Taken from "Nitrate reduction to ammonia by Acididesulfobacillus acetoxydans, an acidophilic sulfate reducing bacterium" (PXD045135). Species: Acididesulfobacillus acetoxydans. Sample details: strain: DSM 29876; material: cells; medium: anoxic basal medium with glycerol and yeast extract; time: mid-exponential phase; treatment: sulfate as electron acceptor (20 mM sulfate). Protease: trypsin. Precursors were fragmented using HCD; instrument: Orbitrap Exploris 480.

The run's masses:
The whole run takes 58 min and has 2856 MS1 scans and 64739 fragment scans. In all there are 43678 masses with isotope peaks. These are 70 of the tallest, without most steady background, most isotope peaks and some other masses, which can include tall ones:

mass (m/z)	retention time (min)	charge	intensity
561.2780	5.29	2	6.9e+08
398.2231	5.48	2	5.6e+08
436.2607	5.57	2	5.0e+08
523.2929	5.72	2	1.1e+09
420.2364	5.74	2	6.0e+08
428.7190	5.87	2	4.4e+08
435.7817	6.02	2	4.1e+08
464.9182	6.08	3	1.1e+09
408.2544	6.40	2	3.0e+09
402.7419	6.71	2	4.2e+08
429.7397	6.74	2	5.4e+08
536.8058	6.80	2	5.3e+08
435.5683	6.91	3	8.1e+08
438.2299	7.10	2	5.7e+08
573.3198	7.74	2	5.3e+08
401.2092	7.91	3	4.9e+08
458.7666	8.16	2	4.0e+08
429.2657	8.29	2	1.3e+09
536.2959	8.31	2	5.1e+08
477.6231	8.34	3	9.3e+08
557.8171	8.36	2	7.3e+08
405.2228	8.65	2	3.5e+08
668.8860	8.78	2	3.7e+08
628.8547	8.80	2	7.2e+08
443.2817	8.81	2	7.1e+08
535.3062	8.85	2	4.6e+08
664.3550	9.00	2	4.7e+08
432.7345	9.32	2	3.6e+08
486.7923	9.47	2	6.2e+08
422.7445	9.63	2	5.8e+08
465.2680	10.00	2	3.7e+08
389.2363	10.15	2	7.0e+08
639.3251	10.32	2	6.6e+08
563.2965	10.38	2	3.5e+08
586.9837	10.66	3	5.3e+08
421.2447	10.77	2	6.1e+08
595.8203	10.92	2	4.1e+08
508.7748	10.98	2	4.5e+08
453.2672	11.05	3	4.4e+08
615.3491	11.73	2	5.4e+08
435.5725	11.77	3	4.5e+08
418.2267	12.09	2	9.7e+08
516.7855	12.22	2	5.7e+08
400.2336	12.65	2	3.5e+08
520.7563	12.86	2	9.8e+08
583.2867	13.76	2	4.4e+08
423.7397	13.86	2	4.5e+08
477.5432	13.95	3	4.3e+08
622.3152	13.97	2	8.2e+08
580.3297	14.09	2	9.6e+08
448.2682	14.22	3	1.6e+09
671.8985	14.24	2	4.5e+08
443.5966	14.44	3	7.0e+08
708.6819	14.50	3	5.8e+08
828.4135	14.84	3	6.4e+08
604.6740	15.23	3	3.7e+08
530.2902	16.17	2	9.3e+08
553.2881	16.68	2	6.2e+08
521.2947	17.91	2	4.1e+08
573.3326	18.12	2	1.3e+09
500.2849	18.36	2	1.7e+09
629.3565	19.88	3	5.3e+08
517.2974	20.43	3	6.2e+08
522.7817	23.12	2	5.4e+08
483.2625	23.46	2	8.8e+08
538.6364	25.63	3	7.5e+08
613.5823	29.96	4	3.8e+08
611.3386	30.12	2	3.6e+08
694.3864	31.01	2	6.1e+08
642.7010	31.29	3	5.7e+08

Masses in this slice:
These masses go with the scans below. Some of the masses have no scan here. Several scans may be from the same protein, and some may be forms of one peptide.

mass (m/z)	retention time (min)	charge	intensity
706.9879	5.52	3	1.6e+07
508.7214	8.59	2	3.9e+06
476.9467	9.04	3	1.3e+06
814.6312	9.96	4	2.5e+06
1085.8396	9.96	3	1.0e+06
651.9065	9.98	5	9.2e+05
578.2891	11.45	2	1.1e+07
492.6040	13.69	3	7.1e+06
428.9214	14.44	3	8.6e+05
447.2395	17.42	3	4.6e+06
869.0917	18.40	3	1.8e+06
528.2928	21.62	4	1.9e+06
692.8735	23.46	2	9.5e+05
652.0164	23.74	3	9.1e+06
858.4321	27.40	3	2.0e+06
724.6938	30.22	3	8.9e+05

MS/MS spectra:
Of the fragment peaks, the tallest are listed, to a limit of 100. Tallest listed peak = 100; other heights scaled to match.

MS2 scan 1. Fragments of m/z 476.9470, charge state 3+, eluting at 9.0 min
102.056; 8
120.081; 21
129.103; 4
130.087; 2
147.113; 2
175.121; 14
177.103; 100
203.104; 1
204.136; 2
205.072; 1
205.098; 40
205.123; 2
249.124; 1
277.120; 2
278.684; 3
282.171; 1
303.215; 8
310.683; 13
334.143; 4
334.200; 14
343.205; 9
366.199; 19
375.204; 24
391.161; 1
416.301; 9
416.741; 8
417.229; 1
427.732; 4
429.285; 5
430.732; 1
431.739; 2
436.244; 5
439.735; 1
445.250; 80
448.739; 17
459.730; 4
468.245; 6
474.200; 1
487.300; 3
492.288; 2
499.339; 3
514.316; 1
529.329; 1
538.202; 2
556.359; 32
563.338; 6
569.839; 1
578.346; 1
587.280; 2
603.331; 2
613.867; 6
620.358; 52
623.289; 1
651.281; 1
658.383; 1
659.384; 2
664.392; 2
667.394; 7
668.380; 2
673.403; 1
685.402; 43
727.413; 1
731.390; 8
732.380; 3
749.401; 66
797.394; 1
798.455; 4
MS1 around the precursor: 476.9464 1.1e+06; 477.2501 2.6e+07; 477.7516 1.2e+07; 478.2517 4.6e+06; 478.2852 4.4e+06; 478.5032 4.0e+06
Matches:
  TTAQLTIRDPKGK [90%]
Peaks accounted for:
129.103  y1-H2O
130.087  y1-NH3
147.113  y1
203.104  b2
204.136  y2
429.285  y4
514.316  y9++
569.839  y10-NH3++
578.346  y10++
613.867  y11++
664.392  y12++
Another precursor seems to contribute: GFEGM(ox)IKR, 2+, precursor 477.25. Ions: y1 175.121, b2 205.098, y2 303.215, b3 334.143, b4 391.161, y3 416.301, b5 538.202, y4 563.338, y5 620.358, b6 651.281, y6 749.401

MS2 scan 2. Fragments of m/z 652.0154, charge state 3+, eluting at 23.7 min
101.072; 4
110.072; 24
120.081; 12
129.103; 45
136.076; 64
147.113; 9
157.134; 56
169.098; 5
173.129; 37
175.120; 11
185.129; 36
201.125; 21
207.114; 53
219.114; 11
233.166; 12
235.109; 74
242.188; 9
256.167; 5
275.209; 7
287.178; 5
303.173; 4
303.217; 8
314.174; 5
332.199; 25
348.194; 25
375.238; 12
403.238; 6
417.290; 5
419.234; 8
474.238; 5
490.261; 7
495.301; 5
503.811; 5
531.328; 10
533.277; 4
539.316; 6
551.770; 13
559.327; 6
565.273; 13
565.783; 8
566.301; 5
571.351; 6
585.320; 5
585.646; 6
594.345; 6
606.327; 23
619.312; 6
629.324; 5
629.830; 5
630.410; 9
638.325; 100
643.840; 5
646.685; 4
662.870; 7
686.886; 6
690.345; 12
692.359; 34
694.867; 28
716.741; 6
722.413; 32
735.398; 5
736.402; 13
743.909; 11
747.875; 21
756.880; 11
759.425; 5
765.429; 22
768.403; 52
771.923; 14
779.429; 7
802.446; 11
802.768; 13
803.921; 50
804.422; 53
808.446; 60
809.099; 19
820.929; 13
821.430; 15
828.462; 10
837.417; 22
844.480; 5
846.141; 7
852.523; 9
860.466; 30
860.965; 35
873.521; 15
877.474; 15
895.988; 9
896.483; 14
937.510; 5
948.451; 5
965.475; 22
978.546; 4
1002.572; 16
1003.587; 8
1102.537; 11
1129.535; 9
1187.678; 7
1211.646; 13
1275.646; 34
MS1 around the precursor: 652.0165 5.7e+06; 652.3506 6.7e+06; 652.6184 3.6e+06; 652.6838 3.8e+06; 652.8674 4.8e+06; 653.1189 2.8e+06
Matches:
  SILKEPAIHQFAEDSIR [90%]
Peaks accounted for:
101.072  Imm-Q
110.072  Imm-H
120.081  Imm-F
173.129  a2
175.120  y1
201.125  b2
375.238  y3
474.238  y8-H2O++
490.261  y4
495.301  b9++
551.770  y9++
559.327  b10++
571.351  b5
585.320  y15+++
619.312  y5
643.840  y11++
690.345  y6
692.359  y12++
722.413  b7-NH3
747.875  y13-H2O++
756.880  y13++
820.929  y14++
821.430  y14++ isotope
837.417  y7
852.523  b8
877.474  y15++
948.451  y8-NH3
965.475  y8
1102.537  y9
Another precursor seems to contribute: YALAFIPAEARAEM(ox)EKK, 3+, precursor 652.01. Ions: y1 147.113, b2 235.109, y2 275.209, b3 348.194, b4 419.234, b5 566.301, y11 1275.646

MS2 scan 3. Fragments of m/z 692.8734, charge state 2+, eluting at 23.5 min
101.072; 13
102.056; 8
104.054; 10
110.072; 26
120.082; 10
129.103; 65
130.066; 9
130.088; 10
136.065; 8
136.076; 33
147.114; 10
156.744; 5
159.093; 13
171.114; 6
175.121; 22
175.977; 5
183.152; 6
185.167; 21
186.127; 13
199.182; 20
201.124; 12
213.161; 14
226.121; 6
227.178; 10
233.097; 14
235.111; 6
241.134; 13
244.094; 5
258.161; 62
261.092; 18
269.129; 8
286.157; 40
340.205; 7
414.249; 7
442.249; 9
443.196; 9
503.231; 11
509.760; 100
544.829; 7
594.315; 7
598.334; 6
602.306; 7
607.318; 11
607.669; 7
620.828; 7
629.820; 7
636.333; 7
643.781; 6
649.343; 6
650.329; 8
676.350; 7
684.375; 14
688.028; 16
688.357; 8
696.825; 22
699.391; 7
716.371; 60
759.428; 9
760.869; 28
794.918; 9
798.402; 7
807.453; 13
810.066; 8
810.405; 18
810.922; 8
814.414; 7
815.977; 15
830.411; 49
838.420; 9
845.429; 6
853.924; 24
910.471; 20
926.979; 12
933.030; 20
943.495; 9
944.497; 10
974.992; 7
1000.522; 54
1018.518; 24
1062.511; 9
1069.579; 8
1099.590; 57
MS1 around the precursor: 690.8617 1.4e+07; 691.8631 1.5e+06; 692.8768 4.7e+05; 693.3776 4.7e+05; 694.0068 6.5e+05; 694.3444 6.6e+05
Matches:
  WVVGINPQTNTR [99%]
Peaks accounted for:
101.072  Imm-Q
159.093  Imm-W
175.121  y1
258.161  a2
286.157  b2
414.249  a4
442.249  b4
716.371  y6
830.411  y7
943.495  y8
944.497  y8 isotope
1000.522  y9
1099.590  y10

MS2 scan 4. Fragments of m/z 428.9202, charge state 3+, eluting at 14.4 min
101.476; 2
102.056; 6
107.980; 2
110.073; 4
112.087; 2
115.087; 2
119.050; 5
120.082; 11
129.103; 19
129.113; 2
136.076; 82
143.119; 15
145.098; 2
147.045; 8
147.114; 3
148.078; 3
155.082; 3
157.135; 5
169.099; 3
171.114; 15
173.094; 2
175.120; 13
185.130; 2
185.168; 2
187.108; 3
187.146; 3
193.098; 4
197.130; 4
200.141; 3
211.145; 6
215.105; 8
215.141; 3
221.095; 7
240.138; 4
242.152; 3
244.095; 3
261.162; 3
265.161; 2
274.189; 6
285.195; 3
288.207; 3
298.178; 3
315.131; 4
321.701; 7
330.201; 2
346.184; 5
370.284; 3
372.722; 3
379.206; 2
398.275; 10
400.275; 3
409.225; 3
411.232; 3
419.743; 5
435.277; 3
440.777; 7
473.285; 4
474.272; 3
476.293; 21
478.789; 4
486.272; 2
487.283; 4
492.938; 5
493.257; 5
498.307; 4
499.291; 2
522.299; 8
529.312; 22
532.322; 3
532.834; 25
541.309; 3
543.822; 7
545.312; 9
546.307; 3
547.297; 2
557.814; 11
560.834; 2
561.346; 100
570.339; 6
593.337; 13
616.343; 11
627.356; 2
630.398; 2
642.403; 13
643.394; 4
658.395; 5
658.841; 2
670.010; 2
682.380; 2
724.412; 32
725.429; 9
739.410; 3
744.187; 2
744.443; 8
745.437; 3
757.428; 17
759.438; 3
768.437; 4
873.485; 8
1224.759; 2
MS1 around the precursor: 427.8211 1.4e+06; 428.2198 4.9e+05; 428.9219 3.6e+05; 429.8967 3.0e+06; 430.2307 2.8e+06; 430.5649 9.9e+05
Matches:
  VAAGIEKAAAEVR [90%]
Peaks accounted for:
102.056  Imm-E
112.087  Imm-R-NH3
129.113  Imm-R
143.119  a2
171.114  b2
175.120  y1
242.152  b3
274.189  y2
372.722  y7++
474.272  y4
522.299  y10++
541.309  b6
545.312  y5
547.297  b12-NH3++
557.814  y11++
593.337  y12++
616.343  y6
744.443  y7
873.485  y8

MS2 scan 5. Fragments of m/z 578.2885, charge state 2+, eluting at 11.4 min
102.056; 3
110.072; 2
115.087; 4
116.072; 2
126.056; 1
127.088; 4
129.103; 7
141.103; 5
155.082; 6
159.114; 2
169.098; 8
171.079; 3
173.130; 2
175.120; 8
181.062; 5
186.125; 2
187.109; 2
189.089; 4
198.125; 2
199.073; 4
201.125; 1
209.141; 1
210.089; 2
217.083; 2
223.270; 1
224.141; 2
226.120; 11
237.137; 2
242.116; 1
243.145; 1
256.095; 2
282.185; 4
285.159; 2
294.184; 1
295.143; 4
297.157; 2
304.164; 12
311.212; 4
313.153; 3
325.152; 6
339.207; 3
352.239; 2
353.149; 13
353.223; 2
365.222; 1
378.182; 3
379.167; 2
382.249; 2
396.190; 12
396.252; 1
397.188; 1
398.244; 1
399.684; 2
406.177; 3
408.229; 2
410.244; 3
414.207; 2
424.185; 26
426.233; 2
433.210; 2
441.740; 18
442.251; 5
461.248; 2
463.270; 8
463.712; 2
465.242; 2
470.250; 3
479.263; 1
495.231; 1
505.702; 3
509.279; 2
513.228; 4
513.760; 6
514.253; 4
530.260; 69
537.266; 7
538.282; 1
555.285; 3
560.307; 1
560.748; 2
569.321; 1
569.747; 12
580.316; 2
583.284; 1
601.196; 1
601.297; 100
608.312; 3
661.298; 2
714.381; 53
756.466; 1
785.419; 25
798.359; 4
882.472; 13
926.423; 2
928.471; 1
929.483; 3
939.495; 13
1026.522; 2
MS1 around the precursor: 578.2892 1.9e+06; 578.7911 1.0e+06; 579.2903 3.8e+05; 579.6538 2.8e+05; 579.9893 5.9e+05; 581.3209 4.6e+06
Matches:
  ESGPALAPEER [99%]
Peaks accounted for:
102.056  a1
127.088  internal-GP-CO
141.103  internal-PA-CO
155.082  internal-GP
169.098  internal-PA
175.120  y1
189.089  a2
199.073  b2-H2O
217.083  b2
226.120  internal-GPA
242.116  internal-SGP
256.095  b3-H2O
282.185  internal-PAL
304.164  y2
313.153  internal-SGPA
339.207  internal-GPAL
353.149  b4-H2O
424.185  b5-H2O
433.210  y3
441.740  y8++
461.248  y9-H2O++
470.250  y9++
513.228  y4-NH3
530.260  y4
537.266  b6-H2O
555.285  b6
583.284  y5-H2O
601.297  y5
608.312  b7-H2O
714.381  y6
785.419  y7
882.472  y8
939.495  y9
1026.522  y10

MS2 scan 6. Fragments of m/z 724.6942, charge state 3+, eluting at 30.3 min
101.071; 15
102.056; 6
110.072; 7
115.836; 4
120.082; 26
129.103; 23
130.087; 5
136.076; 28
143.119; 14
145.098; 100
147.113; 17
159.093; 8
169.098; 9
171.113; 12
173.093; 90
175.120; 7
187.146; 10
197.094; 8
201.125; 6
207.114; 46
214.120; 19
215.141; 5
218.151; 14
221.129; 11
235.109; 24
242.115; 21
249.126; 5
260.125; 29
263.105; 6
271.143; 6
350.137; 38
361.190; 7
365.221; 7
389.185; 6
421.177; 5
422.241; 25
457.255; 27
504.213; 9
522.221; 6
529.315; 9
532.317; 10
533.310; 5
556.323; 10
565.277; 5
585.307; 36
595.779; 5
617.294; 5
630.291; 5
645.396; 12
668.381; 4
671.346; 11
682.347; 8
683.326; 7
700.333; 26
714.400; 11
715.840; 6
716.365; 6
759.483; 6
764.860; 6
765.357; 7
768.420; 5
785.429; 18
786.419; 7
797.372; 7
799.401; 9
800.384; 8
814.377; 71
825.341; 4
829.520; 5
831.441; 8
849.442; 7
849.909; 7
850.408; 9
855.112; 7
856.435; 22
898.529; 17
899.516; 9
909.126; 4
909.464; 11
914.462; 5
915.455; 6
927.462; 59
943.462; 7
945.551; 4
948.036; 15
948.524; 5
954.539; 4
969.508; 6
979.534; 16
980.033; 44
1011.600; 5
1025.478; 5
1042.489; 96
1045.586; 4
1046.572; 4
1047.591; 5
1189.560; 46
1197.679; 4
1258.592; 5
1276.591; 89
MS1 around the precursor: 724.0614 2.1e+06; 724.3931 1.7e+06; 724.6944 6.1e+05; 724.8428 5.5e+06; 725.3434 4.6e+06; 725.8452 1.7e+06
Matches:
  VNGVISMGGMGAELGQDVPQGR [90%]
Peaks accounted for:
101.071  Imm-Q
102.056  Imm-E
175.120  y1
197.094  b2-NH3
214.120  b2
271.143  b3
457.255  y4
556.323  y5
585.307  y11++
671.346  y6
799.401  y7
856.435  y8
969.508  y9
Another precursor seems to contribute: TASFDLNDYGFAK, 2+, precursor 724.84. Ions: y1 147.113, b2 173.093, y2 218.151, b3 260.125, y3 365.221, y4 422.241, b5 522.221, y6 700.333, y7 814.377, y8 927.462, y9 1042.489, y10 1189.560, y11 1276.591

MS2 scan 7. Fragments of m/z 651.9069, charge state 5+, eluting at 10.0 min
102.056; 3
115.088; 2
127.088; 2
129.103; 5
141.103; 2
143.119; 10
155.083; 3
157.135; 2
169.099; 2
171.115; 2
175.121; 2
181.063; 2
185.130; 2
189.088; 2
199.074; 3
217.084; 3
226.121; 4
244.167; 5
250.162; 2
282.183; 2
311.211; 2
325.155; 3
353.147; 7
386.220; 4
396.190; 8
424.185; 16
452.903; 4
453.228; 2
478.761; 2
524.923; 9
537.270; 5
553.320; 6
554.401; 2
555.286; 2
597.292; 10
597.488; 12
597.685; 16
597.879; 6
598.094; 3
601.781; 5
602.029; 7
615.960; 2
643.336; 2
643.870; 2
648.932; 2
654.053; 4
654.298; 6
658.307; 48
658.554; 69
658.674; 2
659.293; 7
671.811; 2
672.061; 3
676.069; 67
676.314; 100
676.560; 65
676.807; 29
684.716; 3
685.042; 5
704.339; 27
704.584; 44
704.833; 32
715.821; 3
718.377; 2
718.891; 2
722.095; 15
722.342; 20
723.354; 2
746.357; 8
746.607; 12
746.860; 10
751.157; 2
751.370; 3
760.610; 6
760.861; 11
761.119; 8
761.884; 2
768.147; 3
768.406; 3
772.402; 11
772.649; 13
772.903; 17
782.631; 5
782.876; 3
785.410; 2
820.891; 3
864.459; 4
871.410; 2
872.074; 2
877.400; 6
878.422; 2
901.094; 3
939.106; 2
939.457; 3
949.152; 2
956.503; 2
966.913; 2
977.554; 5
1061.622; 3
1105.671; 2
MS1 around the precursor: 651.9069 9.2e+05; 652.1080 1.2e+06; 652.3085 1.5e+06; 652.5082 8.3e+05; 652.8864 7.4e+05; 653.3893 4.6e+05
Relative to scan 5, this peptide measures about 2099.94 Da heavier. Recurring here: that scan's b2, b6 and y1.
Matches:
  ESGPALAPEERSGEASDSEGRNEEASNPARR [90%]
Peaks accounted for:
102.056  a1
175.121  y1
189.088  a2
199.074  b2-H2O
217.084  b2
250.162  y4++
353.147  b4-H2O
386.220  y7++
424.185  b5-H2O
452.903  y12+++
524.923  y14+++
537.270  b6-H2O
555.286  b6
597.292  y28^5
597.488  y28^5 isotope
597.685  y28^5 2nd isotope
615.960  y17+++
877.400  y24+++
901.094  y25+++

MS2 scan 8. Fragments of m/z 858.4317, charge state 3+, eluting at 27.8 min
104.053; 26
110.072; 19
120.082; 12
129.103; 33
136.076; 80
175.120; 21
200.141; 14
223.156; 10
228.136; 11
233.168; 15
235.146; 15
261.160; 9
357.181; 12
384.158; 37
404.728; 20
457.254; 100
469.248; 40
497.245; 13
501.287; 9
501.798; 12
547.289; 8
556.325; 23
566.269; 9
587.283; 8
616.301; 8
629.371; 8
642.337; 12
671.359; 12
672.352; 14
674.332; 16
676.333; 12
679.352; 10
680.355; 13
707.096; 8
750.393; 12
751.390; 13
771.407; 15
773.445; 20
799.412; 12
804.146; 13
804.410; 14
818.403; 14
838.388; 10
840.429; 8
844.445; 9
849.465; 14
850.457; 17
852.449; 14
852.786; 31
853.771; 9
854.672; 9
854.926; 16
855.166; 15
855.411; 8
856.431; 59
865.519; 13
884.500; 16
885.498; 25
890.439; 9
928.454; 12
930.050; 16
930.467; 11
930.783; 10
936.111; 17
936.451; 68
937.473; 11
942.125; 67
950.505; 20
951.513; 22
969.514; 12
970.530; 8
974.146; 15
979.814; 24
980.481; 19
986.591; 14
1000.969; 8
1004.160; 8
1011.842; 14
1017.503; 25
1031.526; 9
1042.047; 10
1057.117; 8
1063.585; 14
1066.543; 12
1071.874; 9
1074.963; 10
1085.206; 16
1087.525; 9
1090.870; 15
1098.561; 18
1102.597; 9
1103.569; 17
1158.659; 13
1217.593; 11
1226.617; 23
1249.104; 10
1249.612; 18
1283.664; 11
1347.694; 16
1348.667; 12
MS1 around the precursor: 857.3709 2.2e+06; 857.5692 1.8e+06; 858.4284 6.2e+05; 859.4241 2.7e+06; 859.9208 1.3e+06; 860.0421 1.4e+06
Relative to scan 6, the neutral mass is about 401.21 Da heavier. Shared peaks include scan 6's y1, y4, y5, y6, y7, y8 and y9. Moved by the same mass: scan 6's b3 to 672.352 (b7 here).
Matches:
  SASRVNGVISMGGMGAELGQDVPQGR [99%]
Peaks accounted for:
104.053  Imm-M
175.120  y1
457.254  y4
501.287  b5
556.325  y5
671.359  y6
672.352  b7
674.332  b14++
771.407  b8
799.412  y7
856.431  y8
884.500  b9
951.513  y9-H2O
969.514  y9
1000.969  b21-NH3++
1098.561  y10
1226.617  y12

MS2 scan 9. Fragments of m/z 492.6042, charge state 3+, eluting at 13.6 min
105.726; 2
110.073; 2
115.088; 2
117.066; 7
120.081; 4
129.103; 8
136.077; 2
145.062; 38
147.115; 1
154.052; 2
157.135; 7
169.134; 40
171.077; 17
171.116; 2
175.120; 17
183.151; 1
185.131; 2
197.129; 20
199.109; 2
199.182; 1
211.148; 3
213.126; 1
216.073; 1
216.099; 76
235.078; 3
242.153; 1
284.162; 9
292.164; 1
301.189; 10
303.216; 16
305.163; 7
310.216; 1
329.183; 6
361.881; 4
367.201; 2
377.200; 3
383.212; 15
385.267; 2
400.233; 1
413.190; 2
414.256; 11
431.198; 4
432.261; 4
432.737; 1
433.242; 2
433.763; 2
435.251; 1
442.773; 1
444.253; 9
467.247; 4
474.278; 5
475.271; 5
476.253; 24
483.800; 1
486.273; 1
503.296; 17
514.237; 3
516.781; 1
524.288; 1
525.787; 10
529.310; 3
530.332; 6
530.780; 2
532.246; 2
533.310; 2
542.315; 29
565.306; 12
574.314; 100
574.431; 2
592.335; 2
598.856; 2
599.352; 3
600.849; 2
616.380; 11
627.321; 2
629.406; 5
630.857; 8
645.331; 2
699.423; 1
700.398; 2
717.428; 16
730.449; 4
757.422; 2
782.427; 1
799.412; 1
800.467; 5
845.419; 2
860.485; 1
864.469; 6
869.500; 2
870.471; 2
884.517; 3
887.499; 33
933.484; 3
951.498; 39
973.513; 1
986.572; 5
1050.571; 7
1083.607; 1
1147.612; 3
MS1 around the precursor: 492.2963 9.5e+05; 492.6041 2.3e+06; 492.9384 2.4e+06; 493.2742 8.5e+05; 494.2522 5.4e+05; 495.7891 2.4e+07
Matches:
  SGALPVSM(ox)TIAEKR [99%]
Peaks accounted for:
117.066  a2
145.062  b2
157.135  internal-AL-CO
169.134  internal-PV-CO
175.120  y1
185.131  internal-AL
197.129  internal-PV
216.099  b3
235.078  internal-SM(ox)
242.153  internal-GAL
284.162  internal-PVS
301.189  a4
303.216  y2
310.216  internal-LPV
329.183  b4
431.198  internal-PVSM(ox)
432.261  y3
432.737  y7++
433.242  y7++ isotope
444.253  y8-CH4SO++
467.247  y8-H2O++
476.253  y8++
486.273  y4-NH3
503.296  y4
516.781  y9-H2O++
525.787  y9++
532.246  internal-PVSM(ox)T
542.315  y10-CH4SO++
565.306  y10-H2O++
574.314  y10++
598.856  y11-CH4SO++
599.352  y5-NH3
616.380  y5
630.857  y11++
645.331  internal-PVSM(ox)TI
699.423  y6-H2O
700.398  y6-NH3
717.428  y6
800.467  y7-CH4SO
864.469  y7
887.499  y8-CH4SO
933.484  y8-H2O
951.498  y8
973.513  b10
986.572  y9-CH4SO
1050.571  y9
1147.612  y10

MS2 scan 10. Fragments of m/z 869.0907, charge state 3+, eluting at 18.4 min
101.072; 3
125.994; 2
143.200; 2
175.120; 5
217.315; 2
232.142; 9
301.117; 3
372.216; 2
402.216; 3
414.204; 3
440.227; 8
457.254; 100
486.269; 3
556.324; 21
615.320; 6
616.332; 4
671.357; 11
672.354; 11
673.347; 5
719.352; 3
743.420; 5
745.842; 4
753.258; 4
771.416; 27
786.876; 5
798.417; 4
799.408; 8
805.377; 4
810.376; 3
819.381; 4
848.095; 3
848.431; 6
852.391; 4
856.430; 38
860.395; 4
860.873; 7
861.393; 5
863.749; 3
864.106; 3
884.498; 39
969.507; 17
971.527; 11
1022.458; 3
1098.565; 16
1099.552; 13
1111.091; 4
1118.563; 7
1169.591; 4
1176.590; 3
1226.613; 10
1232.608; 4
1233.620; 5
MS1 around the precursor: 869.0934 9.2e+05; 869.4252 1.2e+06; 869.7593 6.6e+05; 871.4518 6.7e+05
Against scan 8, the neutral mass is about 31.98 Da heavier. The peaks in common include that scan's y4, y5, y6, y7, y8, y9, y10 and y12.
Matches:
  SASRVNGVISM(ox)GGM(ox)GAELGQDVPQGR [99%]
Peaks accounted for:
101.072  Imm-Q
175.120  y1
232.142  y2
301.117  internal-GQD
402.216  b4
440.227  y4-NH3
457.254  y4
486.269  b10++
556.324  y5
615.320  b6
671.357  y6
672.354  b7
743.420  a8
745.842  b16-NH3++
771.416  b8
799.408  y7
810.376  b17-NH3++
852.391  y17-H2O++
856.430  y8
861.393  y17++
884.498  b9
969.507  y9
971.527  b10
1098.565  y10
1118.563  b11
1169.591  y11
1226.613  y12
1232.608  b13
1233.620  b13 isotope

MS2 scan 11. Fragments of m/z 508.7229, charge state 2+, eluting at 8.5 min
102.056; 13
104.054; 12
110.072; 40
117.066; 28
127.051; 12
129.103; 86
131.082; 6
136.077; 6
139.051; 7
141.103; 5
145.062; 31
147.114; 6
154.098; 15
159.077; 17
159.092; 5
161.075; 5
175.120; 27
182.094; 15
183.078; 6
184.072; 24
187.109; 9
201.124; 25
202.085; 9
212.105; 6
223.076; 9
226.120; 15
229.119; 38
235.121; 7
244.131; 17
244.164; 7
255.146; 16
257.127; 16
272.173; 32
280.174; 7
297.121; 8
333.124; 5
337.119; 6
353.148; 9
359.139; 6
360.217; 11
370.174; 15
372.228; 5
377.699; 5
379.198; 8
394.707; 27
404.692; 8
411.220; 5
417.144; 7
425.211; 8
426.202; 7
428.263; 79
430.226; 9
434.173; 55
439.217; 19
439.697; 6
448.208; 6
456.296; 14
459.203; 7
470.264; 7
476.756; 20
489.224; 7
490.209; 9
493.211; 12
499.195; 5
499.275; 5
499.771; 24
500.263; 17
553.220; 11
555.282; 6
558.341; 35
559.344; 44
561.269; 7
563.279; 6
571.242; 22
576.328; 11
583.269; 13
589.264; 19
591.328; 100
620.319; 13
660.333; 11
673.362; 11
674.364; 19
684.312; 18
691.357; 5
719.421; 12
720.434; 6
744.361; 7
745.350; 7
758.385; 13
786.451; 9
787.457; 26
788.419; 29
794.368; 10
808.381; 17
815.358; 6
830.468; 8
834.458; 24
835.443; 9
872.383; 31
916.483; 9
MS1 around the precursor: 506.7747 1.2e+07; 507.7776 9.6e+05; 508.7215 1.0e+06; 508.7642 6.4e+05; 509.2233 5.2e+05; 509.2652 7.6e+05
Matches:
  GSGMIHPNM(ox)G [99%]
Peaks accounted for:
104.054  Imm-M
110.072  Imm-H
117.066  a2
127.051  b2-H2O
145.062  b2
159.077  y2-CH4SO
184.072  b3-H2O
202.085  b3
223.076  y2
333.124  b4
337.119  y3
370.174  y4-CH4SO
417.144  y4-NH3
434.173  y4
583.269  b6
620.319  y6-CH4SO
684.312  y6
794.368  b8
808.381  y8-CH4SO
815.358  y7
872.383  y8

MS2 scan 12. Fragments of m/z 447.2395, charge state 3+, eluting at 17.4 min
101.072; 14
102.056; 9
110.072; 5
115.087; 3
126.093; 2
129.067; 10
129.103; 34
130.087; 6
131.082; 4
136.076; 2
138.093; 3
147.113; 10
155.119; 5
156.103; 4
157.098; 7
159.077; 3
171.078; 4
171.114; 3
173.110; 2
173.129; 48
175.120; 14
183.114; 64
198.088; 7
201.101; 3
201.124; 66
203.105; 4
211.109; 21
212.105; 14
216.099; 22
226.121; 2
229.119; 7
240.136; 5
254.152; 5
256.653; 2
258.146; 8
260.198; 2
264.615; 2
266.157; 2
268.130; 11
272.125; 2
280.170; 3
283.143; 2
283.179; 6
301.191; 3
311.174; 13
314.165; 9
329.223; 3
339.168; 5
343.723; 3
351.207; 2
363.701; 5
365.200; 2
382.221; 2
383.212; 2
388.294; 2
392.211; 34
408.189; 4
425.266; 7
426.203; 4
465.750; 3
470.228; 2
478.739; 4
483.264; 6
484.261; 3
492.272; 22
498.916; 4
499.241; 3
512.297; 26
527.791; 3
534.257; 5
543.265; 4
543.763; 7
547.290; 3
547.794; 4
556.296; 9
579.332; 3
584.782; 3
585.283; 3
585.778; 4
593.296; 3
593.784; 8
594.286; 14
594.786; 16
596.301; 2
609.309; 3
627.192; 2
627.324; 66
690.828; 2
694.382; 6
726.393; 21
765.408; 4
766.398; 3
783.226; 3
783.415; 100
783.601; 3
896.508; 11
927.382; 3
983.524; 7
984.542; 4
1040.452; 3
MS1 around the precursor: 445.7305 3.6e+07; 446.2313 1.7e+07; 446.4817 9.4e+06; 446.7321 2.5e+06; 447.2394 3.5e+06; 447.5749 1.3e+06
Matches:
  EVGASLGVDSLHR [99%]
Peaks accounted for:
101.072  internal-GA-CO
102.056  a1
110.072  Imm-H
129.067  internal-GA
129.103  internal-VG-CO
131.082  internal-AS-CO
157.098  internal-VG
159.077  internal-AS
171.114  internal-LG
175.120  y1
198.088  internal-GAS-H2O
201.124  a2
211.109  b2-H2O
216.099  internal-GAS
229.119  b2
256.653  y4++
258.146  a3
268.130  b3-H2O
272.125  internal-GVD
314.165  y5++
339.168  b4-H2O
363.701  y6++
383.212  y7-H2O++
392.211  y7++
425.266  y3
426.203  b5-H2O
483.264  y9-H2O++
492.272  y9++
512.297  y4
527.791  y10++
547.290  y11-H2O++
547.794  y11-NH3++
556.296  y11++
596.301  b7-H2O
609.309  y5-H2O
627.324  y5
726.393  y6
765.408  y7-H2O
766.398  y7-NH3
783.415  y7
896.508  y8
983.524  y9

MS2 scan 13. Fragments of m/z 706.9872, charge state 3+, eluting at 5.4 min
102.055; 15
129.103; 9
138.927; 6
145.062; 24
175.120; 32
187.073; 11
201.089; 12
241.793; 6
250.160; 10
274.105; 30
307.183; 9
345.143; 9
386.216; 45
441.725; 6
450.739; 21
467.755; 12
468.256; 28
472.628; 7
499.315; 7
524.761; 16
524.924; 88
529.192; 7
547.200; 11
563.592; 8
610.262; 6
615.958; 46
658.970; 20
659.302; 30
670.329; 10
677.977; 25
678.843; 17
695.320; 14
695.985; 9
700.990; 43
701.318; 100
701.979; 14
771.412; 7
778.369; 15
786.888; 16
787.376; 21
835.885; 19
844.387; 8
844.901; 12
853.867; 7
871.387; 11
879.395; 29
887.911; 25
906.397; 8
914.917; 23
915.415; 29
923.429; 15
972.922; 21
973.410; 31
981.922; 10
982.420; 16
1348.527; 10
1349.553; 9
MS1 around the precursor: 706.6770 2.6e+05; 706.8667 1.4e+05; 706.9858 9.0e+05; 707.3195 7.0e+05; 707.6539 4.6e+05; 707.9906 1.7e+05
Compared with scan 7, the neutral mass is about 1136.56 Da lighter. The peaks in common include scan 7's y1, y4++, y7++ and y17+++.
Matches:
  SGEASDSEGRNEEASNPARR [99%]
Peaks accounted for:
102.055  Imm-E
145.062  b2
175.120  y1
187.073  internal-GE
201.089  internal-EA
250.160  y4++
274.105  b3
307.183  y5++
345.143  b4
386.216  y7++
441.725  y8-H2O++
450.739  y8++
499.315  y4
529.192  b6-H2O
547.200  b6
615.958  y17+++
658.970  y18+++
659.302  y18+++ isotope
670.329  y12-NH3++
677.977  y19+++
678.843  y12++
700.990  precursor-H2O+++
701.318  precursor-NH3+++
778.369  y14-NH3++
786.888  y14++
835.885  y15-NH3++
844.387  y15++
879.395  y16-NH3++
887.911  y16++
914.917  y17-NH3++
915.415  y17-NH3++ isotope
923.429  y17++
972.922  b19++
1348.527  b13

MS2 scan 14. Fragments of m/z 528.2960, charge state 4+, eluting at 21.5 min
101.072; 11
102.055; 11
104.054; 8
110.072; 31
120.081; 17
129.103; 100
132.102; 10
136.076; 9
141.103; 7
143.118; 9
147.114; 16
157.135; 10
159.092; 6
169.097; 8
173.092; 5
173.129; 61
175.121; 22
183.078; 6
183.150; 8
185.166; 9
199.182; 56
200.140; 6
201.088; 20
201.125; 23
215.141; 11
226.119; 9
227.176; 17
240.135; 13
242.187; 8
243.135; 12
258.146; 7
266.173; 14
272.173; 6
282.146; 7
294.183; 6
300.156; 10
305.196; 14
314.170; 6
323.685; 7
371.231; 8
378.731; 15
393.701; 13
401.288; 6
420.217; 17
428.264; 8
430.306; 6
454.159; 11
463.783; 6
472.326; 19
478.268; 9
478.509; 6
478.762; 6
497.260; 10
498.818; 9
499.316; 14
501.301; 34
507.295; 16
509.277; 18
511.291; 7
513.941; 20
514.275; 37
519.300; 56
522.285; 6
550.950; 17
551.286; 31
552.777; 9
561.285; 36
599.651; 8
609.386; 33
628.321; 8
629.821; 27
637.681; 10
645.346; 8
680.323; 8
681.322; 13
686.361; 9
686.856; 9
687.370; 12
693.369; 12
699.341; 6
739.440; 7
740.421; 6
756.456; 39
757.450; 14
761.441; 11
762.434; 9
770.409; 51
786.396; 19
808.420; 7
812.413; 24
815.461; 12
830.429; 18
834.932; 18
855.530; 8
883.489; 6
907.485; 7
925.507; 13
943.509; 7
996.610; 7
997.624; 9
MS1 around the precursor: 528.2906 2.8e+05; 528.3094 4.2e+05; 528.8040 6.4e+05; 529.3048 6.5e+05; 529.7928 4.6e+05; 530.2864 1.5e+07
Compared with scan 2, this peptide measures about 156.13 Da heavier. Shared peaks include scan 2's b2 and y1. Shifted by that mass, divided by the ion's charge: that scan's y9++ to 629.821 (y10++ here), y12++ to 770.409 (y13++ here), y13++ to 834.932 (y14++ here).
Matches:
  SILKEPAIHQFAEDSIRR [99%]
Peaks accounted for:
101.072  Imm-Q
102.055  Imm-E
110.072  Imm-H
120.081  Imm-F
173.129  a2
175.121  y1
201.125  b2
266.173  y4++
323.685  y5++
371.231  internal-LKE
420.217  y10+++
497.260  y8++
513.941  y13+++
552.777  y9-NH3++
561.285  y9++
599.651  y15+++
629.821  y10++
686.361  y11++
739.440  b7
770.409  y13++
834.932  y14++

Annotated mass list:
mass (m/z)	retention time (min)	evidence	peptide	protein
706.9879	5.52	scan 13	SGEASDSEGRNEEASNPARR	argJ
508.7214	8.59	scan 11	GSGMIHPNM(ox)G	argJ
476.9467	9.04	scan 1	TTAQLTIRDPKGK	secD
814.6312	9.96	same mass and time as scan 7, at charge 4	ESGPALAPEERSGEASDSEGRNEEASNPARR	argJ
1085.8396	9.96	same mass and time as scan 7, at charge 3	ESGPALAPEERSGEASDSEGRNEEASNPARR	argJ
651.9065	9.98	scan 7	ESGPALAPEERSGEASDSEGRNEEASNPARR	argJ
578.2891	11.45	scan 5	ESGPALAPEER	argJ
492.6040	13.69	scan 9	SGALPVSM(ox)TIAEKR	secD
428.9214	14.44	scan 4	VAAGIEKAAAEVR	argJ
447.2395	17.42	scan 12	EVGASLGVDSLHR	secD
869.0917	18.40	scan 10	SASRVNGVISM(ox)GGM(ox)GAELGQDVPQGR	argJ
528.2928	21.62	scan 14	SILKEPAIHQFAEDSIRR	ABC transporter (A0A8S0W3B1)
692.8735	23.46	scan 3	WVVGINPQTNTR	secD
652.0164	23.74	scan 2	SILKEPAIHQFAEDSIR	ABC transporter (A0A8S0W3B1)
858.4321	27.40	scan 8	SASRVNGVISMGGMGAELGQDVPQGR	argJ
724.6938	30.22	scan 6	VNGVISMGGMGAELGQDVPQGR	argJ

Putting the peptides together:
- Scans 1, 3, 9 and 12: 4 peptides of Protein translocase subunit SecD (secD, A0A8S0WYV4). These scans cover residues 113-125, 215-241 and 391-402 of its 410 residues.
- Scans 2 and 14: 2 peptides of ABC transporter (DEACI_0589, A0A8S0W3B1). These scans cover residues 375-392 of its 512 residues.
- Scans 4, 5, 6, 7, 8, 10, 11 and 13: 7 peptides of Arginine biosynthesis bifunctional protein ArgJ (argJ, A0A8S0XAR5). These scans cover residues 3-28, 154-166, 170-200 and 250-259 of its 470 residues.